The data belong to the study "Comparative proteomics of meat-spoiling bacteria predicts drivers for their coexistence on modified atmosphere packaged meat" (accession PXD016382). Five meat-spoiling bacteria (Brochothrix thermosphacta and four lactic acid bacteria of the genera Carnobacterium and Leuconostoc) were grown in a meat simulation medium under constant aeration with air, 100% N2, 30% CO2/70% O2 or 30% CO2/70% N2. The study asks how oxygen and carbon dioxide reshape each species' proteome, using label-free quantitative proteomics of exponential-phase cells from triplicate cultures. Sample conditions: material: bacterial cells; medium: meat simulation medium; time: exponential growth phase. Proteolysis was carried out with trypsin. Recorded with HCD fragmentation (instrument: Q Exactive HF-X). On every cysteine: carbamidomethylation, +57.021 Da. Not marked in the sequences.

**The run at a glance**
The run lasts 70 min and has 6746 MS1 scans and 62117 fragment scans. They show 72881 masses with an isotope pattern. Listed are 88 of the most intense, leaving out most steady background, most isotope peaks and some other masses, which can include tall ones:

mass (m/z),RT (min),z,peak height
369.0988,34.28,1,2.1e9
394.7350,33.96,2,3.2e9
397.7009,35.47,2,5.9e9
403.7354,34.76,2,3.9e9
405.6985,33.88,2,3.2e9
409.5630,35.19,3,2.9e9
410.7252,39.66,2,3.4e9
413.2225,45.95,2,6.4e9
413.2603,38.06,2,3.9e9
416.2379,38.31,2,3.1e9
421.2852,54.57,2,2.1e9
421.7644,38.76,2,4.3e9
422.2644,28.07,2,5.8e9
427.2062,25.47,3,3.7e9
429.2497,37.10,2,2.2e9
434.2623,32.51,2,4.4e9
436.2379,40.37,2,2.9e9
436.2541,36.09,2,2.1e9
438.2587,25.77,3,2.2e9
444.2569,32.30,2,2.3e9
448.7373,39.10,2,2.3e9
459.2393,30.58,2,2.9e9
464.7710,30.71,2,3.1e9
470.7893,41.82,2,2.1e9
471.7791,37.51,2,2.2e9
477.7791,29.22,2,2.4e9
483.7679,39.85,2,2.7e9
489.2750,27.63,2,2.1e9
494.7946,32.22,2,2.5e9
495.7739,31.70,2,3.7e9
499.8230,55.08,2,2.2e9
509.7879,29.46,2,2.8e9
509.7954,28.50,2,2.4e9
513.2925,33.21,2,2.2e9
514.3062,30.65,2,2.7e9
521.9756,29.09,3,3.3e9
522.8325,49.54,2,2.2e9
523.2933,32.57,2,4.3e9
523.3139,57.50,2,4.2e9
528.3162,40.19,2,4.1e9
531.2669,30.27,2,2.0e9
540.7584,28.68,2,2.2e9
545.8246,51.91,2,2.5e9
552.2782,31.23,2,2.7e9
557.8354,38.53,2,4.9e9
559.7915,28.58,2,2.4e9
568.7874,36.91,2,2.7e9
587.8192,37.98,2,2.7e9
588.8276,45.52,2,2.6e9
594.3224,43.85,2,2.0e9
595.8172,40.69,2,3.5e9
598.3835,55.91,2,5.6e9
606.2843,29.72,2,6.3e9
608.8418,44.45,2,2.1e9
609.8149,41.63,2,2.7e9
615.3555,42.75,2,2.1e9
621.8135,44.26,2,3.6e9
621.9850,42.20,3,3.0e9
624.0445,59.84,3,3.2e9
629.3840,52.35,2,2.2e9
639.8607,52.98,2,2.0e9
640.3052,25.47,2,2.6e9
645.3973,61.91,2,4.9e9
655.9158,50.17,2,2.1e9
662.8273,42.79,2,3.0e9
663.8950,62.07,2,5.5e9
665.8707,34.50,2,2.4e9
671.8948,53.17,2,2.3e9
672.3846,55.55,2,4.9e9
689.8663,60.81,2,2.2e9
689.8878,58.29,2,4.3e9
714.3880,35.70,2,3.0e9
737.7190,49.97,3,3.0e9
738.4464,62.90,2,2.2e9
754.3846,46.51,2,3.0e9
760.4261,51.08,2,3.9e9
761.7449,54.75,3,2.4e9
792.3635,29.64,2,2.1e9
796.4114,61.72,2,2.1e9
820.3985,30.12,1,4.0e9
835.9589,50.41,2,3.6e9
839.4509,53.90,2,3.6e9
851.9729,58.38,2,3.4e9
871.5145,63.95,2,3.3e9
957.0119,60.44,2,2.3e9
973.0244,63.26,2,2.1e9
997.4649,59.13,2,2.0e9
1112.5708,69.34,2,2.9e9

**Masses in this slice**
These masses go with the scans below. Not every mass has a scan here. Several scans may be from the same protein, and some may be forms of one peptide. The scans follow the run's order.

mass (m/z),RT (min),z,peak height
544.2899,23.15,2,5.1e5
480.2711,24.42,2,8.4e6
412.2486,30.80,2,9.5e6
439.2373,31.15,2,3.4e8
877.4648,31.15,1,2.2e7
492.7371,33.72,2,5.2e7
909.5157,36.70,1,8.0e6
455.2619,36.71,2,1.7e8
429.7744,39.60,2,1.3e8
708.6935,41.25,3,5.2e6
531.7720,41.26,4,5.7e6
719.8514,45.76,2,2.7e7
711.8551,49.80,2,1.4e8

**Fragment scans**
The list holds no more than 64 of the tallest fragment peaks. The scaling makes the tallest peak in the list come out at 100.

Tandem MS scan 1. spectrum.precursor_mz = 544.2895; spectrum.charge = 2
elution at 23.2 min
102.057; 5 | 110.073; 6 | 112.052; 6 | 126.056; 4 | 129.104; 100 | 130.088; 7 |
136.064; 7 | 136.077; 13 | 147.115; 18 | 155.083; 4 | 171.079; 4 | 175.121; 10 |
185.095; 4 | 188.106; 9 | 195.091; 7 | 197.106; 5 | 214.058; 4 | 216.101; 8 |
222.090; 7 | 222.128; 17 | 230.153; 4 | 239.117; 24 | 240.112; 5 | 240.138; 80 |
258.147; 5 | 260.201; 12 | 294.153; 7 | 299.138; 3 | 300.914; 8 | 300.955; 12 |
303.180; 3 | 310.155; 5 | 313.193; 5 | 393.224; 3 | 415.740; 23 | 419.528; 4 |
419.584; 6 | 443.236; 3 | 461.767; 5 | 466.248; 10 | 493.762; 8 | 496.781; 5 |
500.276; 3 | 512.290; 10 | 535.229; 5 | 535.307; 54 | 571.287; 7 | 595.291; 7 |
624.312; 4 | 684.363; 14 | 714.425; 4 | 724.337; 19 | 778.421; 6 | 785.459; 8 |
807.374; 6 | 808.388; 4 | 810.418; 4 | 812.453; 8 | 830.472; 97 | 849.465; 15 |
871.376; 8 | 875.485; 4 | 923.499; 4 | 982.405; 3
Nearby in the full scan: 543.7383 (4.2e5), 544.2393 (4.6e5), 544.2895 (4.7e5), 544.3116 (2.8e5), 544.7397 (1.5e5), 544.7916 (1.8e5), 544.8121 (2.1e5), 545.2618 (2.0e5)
Shortlist:
- THASNIAVM(+15.99)K	90%
Protein: UTP--glucose-1-phosphate uridylyltransferase (galU, A0A2R7ZYQ2)
Peak identities:
| m/z | ion |
|---|---|
| 147.115 | y1 |
| 294.153 | y2 |
| 393.224 | y3 |
| 778.421 | y7 |
| 849.465 | y8 |
| 493.762 | y9^2 |
| 239.117 | b2 |
| 310.155 | b3 |
| 624.312 | b6 |
| 129.104 | y1-H2O |
| 130.088 | y1-NH3 |
| 230.153 | y2-CH4SO |
| 714.425 | y7-CH4SO |
| 785.459 | y8-CH4SO |
| 461.767 | y9-CH4SO^2 |
| 512.290 | precursor-CH4SO^2 |
| 110.073 | imm(H) |
Likely also present: NTM(+15.99)EEYQR [z=2] - y1 175.121, b2 216.101, y2 303.180, y3 466.248, y4 595.291, y5 724.337, y6 871.376

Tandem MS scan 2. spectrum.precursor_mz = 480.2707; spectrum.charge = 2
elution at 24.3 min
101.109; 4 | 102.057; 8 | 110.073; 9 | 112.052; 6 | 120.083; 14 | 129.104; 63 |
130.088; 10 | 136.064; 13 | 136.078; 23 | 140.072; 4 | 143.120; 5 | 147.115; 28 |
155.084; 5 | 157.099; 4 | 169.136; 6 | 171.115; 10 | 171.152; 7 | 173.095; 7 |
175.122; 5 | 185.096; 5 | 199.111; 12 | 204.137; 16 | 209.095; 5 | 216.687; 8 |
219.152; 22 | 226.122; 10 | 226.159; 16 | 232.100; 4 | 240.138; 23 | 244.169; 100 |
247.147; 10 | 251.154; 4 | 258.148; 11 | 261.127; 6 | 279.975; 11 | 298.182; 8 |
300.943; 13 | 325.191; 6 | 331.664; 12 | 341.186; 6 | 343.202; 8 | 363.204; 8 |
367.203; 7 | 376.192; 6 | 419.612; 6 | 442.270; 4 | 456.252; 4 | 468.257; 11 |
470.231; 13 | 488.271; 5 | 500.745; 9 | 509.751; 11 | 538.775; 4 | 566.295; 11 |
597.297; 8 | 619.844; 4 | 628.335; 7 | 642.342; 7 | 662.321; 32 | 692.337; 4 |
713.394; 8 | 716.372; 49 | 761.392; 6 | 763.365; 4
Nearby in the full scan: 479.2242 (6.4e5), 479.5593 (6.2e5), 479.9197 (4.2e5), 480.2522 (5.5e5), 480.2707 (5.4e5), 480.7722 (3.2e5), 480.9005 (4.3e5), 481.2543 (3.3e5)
Shortlist:
- FVEKPDPK	98%
Protein: UTP--glucose-1-phosphate uridylyltransferase (galU, A0A2R7ZYQ2)
Peak identities:
| m/z | ion |
|---|---|
| 147.115 | y1 |
| 244.169 | y2 |
| 456.252 | y4 |
| 713.394 | y6 |
| 247.147 | b2 |
| 376.192 | b3 |
| 716.372 | b6 |
| 129.104 | y1-H2O |
| 130.088 | y1-NH3 |
| 226.159 | y2-H2O |
| 341.186 | y3-H2O |
| 219.152 | a2 |
| 470.231 | EKPD internal |
| 101.109 | imm(K) |
| 102.057 | imm(E) |
| 120.083 | imm(F) |

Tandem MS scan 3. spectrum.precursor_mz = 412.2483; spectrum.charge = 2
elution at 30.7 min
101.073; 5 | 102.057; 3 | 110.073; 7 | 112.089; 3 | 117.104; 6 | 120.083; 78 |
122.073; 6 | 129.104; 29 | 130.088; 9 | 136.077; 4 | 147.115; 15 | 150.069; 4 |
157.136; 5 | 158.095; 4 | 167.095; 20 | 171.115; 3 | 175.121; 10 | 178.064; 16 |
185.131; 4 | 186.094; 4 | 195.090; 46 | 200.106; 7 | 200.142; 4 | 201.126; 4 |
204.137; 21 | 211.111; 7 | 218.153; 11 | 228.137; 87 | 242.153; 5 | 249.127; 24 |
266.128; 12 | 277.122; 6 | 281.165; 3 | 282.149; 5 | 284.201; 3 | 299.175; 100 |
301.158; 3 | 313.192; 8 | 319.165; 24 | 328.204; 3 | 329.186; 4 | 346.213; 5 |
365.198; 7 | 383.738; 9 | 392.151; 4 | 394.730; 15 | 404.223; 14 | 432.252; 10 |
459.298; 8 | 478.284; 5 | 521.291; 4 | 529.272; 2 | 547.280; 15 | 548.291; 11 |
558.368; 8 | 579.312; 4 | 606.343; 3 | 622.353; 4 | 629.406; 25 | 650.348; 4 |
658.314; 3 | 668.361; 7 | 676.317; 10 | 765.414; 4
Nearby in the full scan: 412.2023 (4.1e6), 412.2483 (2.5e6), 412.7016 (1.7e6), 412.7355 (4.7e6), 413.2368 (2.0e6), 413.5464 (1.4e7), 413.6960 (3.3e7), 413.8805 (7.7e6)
Shortlist:
- GHAVLQAK	99%
Protein: UTP--glucose-1-phosphate uridylyltransferase (galU, A0A2R7ZYQ2)
Peak identities:
| m/z | ion |
|---|---|
| 147.115 | y1 |
| 218.153 | y2 |
| 346.213 | y3 |
| 459.298 | y4 |
| 558.368 | y5 |
| 629.406 | y6 |
| 383.738 | y7^2 |
| 195.090 | b2 |
| 266.128 | b3 |
| 365.198 | b4 |
| 478.284 | b5 |
| 606.343 | b6 |
| 129.104 | y1-H2O |
| 130.088 | y1-NH3 |
| 200.142 | y2-H2O |
| 201.126 | y2-NH3 |
| 328.204 | y3-H2O |
| 329.186 | y3-NH3 |
| 167.095 | a2 |
| 284.201 | AVL internal |
| 313.192 | LQA internal |
| 101.073 | imm(Q) |
| 110.073 | imm(H) |

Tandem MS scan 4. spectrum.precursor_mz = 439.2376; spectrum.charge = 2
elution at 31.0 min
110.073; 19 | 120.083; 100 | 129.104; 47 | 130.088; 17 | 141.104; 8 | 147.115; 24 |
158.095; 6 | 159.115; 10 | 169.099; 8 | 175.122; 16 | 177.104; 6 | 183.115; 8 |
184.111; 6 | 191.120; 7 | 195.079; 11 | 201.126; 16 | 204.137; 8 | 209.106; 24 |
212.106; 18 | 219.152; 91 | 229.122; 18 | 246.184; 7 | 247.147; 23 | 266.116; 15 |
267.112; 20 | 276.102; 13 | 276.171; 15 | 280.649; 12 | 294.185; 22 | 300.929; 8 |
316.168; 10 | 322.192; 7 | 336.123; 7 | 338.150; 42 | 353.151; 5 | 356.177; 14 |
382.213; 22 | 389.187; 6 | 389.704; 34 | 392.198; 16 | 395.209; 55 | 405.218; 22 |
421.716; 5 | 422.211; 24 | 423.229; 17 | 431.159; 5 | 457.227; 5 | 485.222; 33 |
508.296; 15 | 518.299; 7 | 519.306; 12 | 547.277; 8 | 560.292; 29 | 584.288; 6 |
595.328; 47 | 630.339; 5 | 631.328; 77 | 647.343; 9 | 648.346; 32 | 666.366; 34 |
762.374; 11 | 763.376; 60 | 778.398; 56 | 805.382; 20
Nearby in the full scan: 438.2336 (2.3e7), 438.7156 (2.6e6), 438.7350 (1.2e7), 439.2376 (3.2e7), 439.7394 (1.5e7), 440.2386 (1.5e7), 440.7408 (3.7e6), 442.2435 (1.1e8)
Shortlist:
- VFAHEFK	99%
Protein: UTP--glucose-1-phosphate uridylyltransferase (galU, A0A2R7ZYQ2)
Peak identities:
| m/z | ion |
|---|---|
| 147.115 | y1 |
| 294.185 | y2 |
| 423.229 | y3 |
| 560.292 | y4 |
| 280.649 | y4^2 |
| 631.328 | y5 |
| 316.168 | y5^2 |
| 778.398 | y6 |
| 389.704 | y6^2 |
| 247.147 | b2 |
| 584.288 | b5 |
| 129.104 | y1-H2O |
| 130.088 | y1-NH3 |
| 405.218 | y3-H2O |
| 219.152 | a2 |
| 209.106 | AH internal |
| 267.112 | HE internal |
| 338.150 | AHE internal |
| 356.177 | FAH internal |
| 485.222 | FAHE internal |
| 110.073 | imm(H) |
| 120.083 | imm(F) |

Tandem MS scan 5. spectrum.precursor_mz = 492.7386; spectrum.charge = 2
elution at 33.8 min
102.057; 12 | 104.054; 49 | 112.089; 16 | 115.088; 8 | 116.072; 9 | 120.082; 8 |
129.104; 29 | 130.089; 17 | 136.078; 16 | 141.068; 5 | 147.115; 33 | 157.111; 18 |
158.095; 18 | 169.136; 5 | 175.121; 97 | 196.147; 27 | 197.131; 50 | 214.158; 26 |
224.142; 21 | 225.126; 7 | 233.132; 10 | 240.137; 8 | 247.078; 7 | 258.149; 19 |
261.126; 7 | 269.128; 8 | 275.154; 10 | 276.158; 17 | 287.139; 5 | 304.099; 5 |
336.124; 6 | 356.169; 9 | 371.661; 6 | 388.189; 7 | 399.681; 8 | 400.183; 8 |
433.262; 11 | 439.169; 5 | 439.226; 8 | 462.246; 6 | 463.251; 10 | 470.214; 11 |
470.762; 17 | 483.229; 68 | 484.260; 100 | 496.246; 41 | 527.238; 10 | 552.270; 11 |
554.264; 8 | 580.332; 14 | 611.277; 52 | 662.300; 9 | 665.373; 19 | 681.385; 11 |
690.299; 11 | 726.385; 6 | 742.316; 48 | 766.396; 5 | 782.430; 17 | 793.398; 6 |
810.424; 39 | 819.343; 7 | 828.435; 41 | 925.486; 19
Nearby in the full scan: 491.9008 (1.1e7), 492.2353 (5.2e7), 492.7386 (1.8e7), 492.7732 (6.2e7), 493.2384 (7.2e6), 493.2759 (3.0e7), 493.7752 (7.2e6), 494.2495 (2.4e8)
Shortlist:
- QLMDGYEK selected as M+1	99%
Protein: UTP--glucose-1-phosphate uridylyltransferase (galU, A0A2R7ZYQ2)
Peak identities:
| m/z | ion |
|---|---|
| 147.115 | y1 |
| 276.158 | y2 |
| 439.226 | y3 |
| 496.246 | y4 |
| 611.277 | y5 |
| 742.316 | y6 |
| 371.661 | y6^2 |
| 129.104 | y1-H2O |
| 130.089 | y1-NH3 |
| 258.149 | y2-H2O |
| 224.142 | b2-H2O |
| 225.126 | b2-NH3 |
| 356.169 | b3-NH3 |
| 470.214 | b4-H2O |
| 527.238 | b5-H2O |
| 690.299 | b6-H2O |
| 819.343 | b7-H2O |
| 214.158 | a2 |
| 483.229 | precursor-H2O^2 |
| 304.099 | MDG internal |
| 336.124 | DGY internal |
| 102.057 | imm(E) |
| 104.054 | imm(M) |
| 136.078 | imm(Y) |

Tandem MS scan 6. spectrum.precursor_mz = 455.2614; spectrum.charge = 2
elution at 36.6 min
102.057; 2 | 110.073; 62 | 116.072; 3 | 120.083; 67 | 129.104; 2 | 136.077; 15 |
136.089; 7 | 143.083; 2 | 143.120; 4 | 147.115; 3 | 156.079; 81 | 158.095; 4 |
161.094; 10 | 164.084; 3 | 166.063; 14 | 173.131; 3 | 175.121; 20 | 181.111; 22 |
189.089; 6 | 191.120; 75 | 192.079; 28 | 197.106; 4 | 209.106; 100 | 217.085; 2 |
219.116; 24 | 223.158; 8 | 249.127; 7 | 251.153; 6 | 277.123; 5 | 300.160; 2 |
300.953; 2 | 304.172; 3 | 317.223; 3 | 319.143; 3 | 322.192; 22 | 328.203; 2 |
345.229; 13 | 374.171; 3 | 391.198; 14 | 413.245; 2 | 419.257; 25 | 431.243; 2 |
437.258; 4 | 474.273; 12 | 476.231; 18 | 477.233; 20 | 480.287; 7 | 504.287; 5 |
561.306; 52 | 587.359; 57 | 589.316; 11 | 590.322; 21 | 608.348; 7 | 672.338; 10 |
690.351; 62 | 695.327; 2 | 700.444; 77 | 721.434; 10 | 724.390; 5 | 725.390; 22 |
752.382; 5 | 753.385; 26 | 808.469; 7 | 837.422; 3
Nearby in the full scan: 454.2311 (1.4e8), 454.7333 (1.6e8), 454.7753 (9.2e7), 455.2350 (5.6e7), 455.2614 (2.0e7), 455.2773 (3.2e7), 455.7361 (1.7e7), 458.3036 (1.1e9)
Shortlist:
- TSIQYGLK	90%
Protein: UTP--glucose-1-phosphate uridylyltransferase (galU, A0A2R7ZYQ2)
Peak identities:
| m/z | ion |
|---|---|
| 147.115 | y1 |
| 317.223 | y3 |
| 480.287 | y4 |
| 608.348 | y5 |
| 721.434 | y6 |
| 808.469 | y7 |
| 189.089 | b2 |
| 129.104 | y1-H2O |
| 161.094 | a2 |
| 136.077 | imm(Y) |
Likely also present: AFEGLSER [z=2] - y1 175.121, b2 219.116, y3 391.198, y4 504.287, y5 561.306, y6 690.351, y7 837.422

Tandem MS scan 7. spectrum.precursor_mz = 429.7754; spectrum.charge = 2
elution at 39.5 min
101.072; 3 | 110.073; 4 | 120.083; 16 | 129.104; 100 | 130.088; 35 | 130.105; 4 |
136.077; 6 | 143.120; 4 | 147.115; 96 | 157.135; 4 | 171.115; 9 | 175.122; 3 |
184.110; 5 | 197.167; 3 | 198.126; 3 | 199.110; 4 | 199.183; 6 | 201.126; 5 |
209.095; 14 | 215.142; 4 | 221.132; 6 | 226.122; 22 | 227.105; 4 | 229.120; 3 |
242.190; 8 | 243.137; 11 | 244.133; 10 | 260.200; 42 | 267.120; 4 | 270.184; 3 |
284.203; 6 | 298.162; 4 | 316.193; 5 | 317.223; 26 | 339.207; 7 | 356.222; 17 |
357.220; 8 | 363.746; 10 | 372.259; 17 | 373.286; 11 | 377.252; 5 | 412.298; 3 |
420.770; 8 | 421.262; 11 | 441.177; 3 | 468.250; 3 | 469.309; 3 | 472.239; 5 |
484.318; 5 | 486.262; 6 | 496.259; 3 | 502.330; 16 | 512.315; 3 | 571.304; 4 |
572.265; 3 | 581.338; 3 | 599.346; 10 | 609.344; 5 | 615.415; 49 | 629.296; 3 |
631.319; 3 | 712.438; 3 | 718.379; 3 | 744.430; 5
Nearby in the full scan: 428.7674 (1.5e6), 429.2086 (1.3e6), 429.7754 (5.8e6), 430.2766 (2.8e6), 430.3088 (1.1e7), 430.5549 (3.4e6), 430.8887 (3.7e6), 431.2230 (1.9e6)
Shortlist:
- DKLELLK	99%
Protein: UTP--glucose-1-phosphate uridylyltransferase (galU, A0A2R7ZYQ2)
Peak identities:
| m/z | ion |
|---|---|
| 147.115 | y1 |
| 260.200 | y2 |
| 373.286 | y3 |
| 502.330 | y4 |
| 615.415 | y5 |
| 372.259 | y6^2 |
| 244.133 | b2 |
| 357.220 | b3 |
| 486.262 | b4 |
| 599.346 | b5 |
| 712.438 | b6 |
| 129.104 | y1-H2O |
| 130.088 | y1-NH3 |
| 242.190 | y2-H2O |
| 484.318 | y4-H2O |
| 363.746 | y6-NH3^2 |
| 226.122 | b2-H2O |
| 227.105 | b2-NH3 |
| 339.207 | b3-H2O |
| 468.250 | b4-H2O |
| 581.338 | b5-H2O |
| 420.770 | precursor-H2O^2 |
| 421.262 | precursor-NH3^2 |
| 215.142 | LE-CO internal |
| 243.137 | LE internal |
| 356.222 | LEL internal |
| 469.309 | LELL internal |
| 130.105 | y1-H2O iso1 |

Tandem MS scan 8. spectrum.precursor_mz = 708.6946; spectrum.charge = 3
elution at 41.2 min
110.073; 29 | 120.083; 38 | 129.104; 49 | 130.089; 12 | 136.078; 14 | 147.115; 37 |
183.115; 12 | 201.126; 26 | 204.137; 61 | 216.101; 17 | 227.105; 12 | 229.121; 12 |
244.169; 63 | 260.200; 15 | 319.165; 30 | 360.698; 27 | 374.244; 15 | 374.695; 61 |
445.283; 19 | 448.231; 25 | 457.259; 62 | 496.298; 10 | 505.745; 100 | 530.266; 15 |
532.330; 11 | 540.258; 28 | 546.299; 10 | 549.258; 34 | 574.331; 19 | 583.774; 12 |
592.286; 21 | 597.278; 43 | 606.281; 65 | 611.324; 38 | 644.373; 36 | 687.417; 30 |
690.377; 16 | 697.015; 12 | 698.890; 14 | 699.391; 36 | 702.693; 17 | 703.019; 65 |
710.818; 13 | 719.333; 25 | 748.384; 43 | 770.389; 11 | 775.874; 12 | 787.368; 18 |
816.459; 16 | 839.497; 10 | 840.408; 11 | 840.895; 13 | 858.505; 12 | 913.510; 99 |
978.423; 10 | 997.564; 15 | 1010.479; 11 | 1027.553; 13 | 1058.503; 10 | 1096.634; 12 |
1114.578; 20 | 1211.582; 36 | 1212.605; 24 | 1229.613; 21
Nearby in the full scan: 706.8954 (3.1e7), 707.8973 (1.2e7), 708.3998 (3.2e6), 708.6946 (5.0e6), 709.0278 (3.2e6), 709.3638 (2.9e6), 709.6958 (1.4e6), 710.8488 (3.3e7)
Shortlist:
- RPIEDHFDSNPELEANLK	99%
Protein: UTP--glucose-1-phosphate uridylyltransferase (galU, A0A2R7ZYQ2)
Peak identities:
| m/z | ion |
|---|---|
| 147.115 | y1 |
| 260.200 | y2 |
| 374.244 | y3 |
| 445.283 | y4 |
| 574.331 | y5 |
| 687.417 | y6 |
| 816.459 | y7 |
| 913.510 | y8 |
| 457.259 | y8^2 |
| 1027.553 | y9 |
| 1114.578 | y10 |
| 1229.613 | y11 |
| 496.298 | b4 |
| 611.324 | b5 |
| 748.384 | b6 |
| 374.695 | b6^2 |
| 448.231 | b7^2 |
| 1010.479 | b8 |
| 505.745 | b8^2 |
| 549.258 | b9^2 |
| 606.281 | b10^2 |
| 719.333 | b12^2 |
| 775.874 | b13^2 |
| 129.104 | y1-H2O |
| 130.089 | y1-NH3 |
| 540.258 | b9-H2O^2 |
| 597.278 | b10-H2O^2 |
| 710.818 | b12-NH3^2 |
| 702.693 | precursor-H2O^3 |
| 703.019 | precursor-NH3^3 |
| 227.105 | PE internal |
| 110.073 | imm(H) |
| 120.083 | imm(F) |

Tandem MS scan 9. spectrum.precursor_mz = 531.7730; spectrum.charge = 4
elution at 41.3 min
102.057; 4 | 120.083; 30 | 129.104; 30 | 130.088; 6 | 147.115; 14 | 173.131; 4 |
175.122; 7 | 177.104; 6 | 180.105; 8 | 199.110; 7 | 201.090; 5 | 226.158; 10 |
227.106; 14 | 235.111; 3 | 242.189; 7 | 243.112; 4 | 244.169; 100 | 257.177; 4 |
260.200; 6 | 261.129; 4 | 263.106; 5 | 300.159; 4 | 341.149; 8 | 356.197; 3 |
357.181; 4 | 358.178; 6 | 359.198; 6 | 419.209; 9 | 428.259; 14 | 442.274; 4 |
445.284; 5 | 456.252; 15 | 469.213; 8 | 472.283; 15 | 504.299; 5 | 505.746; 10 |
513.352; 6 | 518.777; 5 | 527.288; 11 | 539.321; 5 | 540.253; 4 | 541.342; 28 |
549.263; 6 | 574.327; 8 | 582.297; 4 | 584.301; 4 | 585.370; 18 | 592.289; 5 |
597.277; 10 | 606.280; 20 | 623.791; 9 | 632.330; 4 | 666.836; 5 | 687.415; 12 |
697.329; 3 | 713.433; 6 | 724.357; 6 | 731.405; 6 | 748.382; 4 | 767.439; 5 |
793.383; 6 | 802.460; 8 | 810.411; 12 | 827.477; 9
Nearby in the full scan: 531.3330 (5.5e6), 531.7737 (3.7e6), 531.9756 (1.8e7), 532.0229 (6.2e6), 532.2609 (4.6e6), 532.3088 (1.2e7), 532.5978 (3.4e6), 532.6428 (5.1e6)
The same neutral mass as scan 8, in a different charge state and at about the same time. Recurring here: scan 8's b8^2, b9^2, b10^2, y1, y2, y4, y5 and y6.
Shortlist:
- RPIEDHFDSNPELEANLK	99%
Protein: UTP--glucose-1-phosphate uridylyltransferase (galU, A0A2R7ZYQ2)
Peak identities:
| m/z | ion |
|---|---|
| 147.115 | y1 |
| 260.200 | y2 |
| 445.284 | y4 |
| 574.327 | y5 |
| 687.415 | y6 |
| 748.382 | b6 |
| 505.746 | b8^2 |
| 549.263 | b9^2 |
| 606.280 | b10^2 |
| 129.104 | y1-H2O |
| 130.088 | y1-NH3 |
| 242.189 | y2-H2O |
| 428.259 | y4-NH3 |
| 175.122 | b3-H2O^2 |
| 540.253 | b9-H2O^2 |
| 597.277 | b10-H2O^2 |
| 341.149 | NPE internal |
| 102.057 | imm(E) |
| 120.083 | imm(F) |

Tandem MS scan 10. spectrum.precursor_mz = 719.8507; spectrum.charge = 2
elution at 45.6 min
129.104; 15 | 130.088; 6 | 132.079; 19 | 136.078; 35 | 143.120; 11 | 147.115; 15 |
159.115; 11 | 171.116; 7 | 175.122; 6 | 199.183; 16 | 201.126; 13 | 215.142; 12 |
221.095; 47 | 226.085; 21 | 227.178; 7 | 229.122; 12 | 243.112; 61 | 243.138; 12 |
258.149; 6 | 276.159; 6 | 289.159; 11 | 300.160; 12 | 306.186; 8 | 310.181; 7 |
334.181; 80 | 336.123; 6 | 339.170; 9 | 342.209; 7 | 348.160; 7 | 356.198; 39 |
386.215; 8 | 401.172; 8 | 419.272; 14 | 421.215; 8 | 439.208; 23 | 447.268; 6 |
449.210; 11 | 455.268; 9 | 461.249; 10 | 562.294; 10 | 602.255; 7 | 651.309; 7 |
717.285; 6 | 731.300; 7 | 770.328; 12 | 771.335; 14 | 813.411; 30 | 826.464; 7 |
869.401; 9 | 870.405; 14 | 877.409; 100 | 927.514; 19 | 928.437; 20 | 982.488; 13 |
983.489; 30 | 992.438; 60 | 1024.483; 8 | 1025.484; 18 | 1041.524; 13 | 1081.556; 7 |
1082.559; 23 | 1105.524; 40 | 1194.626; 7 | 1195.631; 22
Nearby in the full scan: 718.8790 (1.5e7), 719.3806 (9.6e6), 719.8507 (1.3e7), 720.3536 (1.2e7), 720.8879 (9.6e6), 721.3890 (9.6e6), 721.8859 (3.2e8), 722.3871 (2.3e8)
Shortlist:
- YGIIDPEM(+15.99)EVEK	99%
Protein: UTP--glucose-1-phosphate uridylyltransferase (galU, A0A2R7ZYQ2)
Peak identities:
| m/z | ion |
|---|---|
| 147.115 | y1 |
| 276.159 | y2 |
| 651.309 | y5 |
| 877.409 | y7 |
| 439.208 | y7^2 |
| 992.438 | y8 |
| 1105.524 | y9 |
| 221.095 | b2 |
| 334.181 | b3 |
| 447.268 | b4 |
| 562.294 | b5 |
| 129.104 | y1-H2O |
| 130.088 | y1-NH3 |
| 258.149 | y2-H2O |
| 813.411 | y7-CH4SO |
| 928.437 | y8-CH4SO |
| 1041.524 | y9-CH4SO |
| 306.186 | a3 |
| 419.272 | a4 |
| 342.209 | IID internal |
| 602.255 | PEM(+15.99)EV internal |
| 731.300 | PEM(+15.99)EVE internal |
| 136.078 | imm(Y) |
Likely also present: NQLVLVSEDEYK [z=2] - b2 243.112, y2 310.181, b3 356.198, b4 455.268, y6 770.328, y7 869.401, y8 982.488, y9 1081.556

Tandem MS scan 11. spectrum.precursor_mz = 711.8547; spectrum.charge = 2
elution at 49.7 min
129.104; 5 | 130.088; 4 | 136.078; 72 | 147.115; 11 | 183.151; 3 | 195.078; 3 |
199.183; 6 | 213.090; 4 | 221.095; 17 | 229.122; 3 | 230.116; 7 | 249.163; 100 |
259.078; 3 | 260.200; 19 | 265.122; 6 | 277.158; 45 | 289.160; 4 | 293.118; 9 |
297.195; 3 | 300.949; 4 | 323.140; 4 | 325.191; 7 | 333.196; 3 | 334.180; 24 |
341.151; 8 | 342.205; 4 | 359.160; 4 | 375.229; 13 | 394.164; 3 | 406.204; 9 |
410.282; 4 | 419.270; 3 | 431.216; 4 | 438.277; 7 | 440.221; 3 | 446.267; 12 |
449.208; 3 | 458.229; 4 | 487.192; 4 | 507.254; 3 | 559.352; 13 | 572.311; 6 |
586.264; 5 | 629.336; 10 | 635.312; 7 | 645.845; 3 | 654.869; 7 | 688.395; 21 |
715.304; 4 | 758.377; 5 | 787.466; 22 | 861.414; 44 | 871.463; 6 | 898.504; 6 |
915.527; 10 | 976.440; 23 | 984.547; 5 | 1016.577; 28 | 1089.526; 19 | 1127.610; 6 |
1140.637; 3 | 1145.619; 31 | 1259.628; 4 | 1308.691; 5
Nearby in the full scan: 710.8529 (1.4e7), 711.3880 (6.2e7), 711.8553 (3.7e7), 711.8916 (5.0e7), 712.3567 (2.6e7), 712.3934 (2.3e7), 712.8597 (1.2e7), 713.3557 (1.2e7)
Relative to scan 10, this peptide measures about 15.99 Da lighter. The peaks in common include that scan's b2, b3 and y1. Moved by the same mass: that scan's y5 to 635.312, y7 to 861.414, y8 to 976.440, y9 to 1089.526.
Shortlist:
- YGIIDPEMEVEK	99%
Protein: UTP--glucose-1-phosphate uridylyltransferase (galU, A0A2R7ZYQ2)
Peak identities:
| m/z | ion |
|---|---|
| 147.115 | y1 |
| 375.229 | y3 |
| 635.312 | y5 |
| 861.414 | y7 |
| 976.440 | y8 |
| 1089.526 | y9 |
| 1259.628 | y11 |
| 221.095 | b2 |
| 334.180 | b3 |
| 129.104 | y1-H2O |
| 130.088 | y1-NH3 |
| 342.205 | IID internal |
| 487.192 | PEME internal |
| 586.264 | PEMEV internal |
| 715.304 | PEMEVE internal |
| 136.078 | imm(Y) |
Likely also present: LYETQVELADLK [z=2] - y2 260.200, b2 277.158, b3 406.204, y4 446.267, b4 507.254, y5 559.352, y6 688.395, y7 787.466, y8 915.527, y9 1016.577, y10 1145.619, y11 1308.691

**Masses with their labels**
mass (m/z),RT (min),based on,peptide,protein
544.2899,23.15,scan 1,THASNIAVM(+15.99)K,galU
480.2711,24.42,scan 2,FVEKPDPK,galU
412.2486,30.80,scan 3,GHAVLQAK,galU
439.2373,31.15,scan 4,VFAHEFK,galU
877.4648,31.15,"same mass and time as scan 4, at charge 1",VFAHEFK,galU
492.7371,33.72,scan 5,QLMDGYEK selected as M+1,galU
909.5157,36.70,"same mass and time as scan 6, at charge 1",TSIQYGLK,galU
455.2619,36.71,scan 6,TSIQYGLK,galU
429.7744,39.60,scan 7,DKLELLK,galU
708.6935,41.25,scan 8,RPIEDHFDSNPELEANLK,galU
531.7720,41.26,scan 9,RPIEDHFDSNPELEANLK,galU
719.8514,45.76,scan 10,YGIIDPEM(+15.99)EVEK,galU
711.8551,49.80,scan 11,YGIIDPEMEVEK,galU

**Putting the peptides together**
- Scans 1, 2, 3, 4, 5, 6, 7, 8, 9, 10 and 11: 9 peptides of UTP--glucose-1-phosphate uridylyltransferase (galU, A0A2R7ZYQ2). These scans cover residues 62-79, 82-88, 110-117, 143-160, 169-180, 188-195, 243-249 and 264-271 of its 308 residues.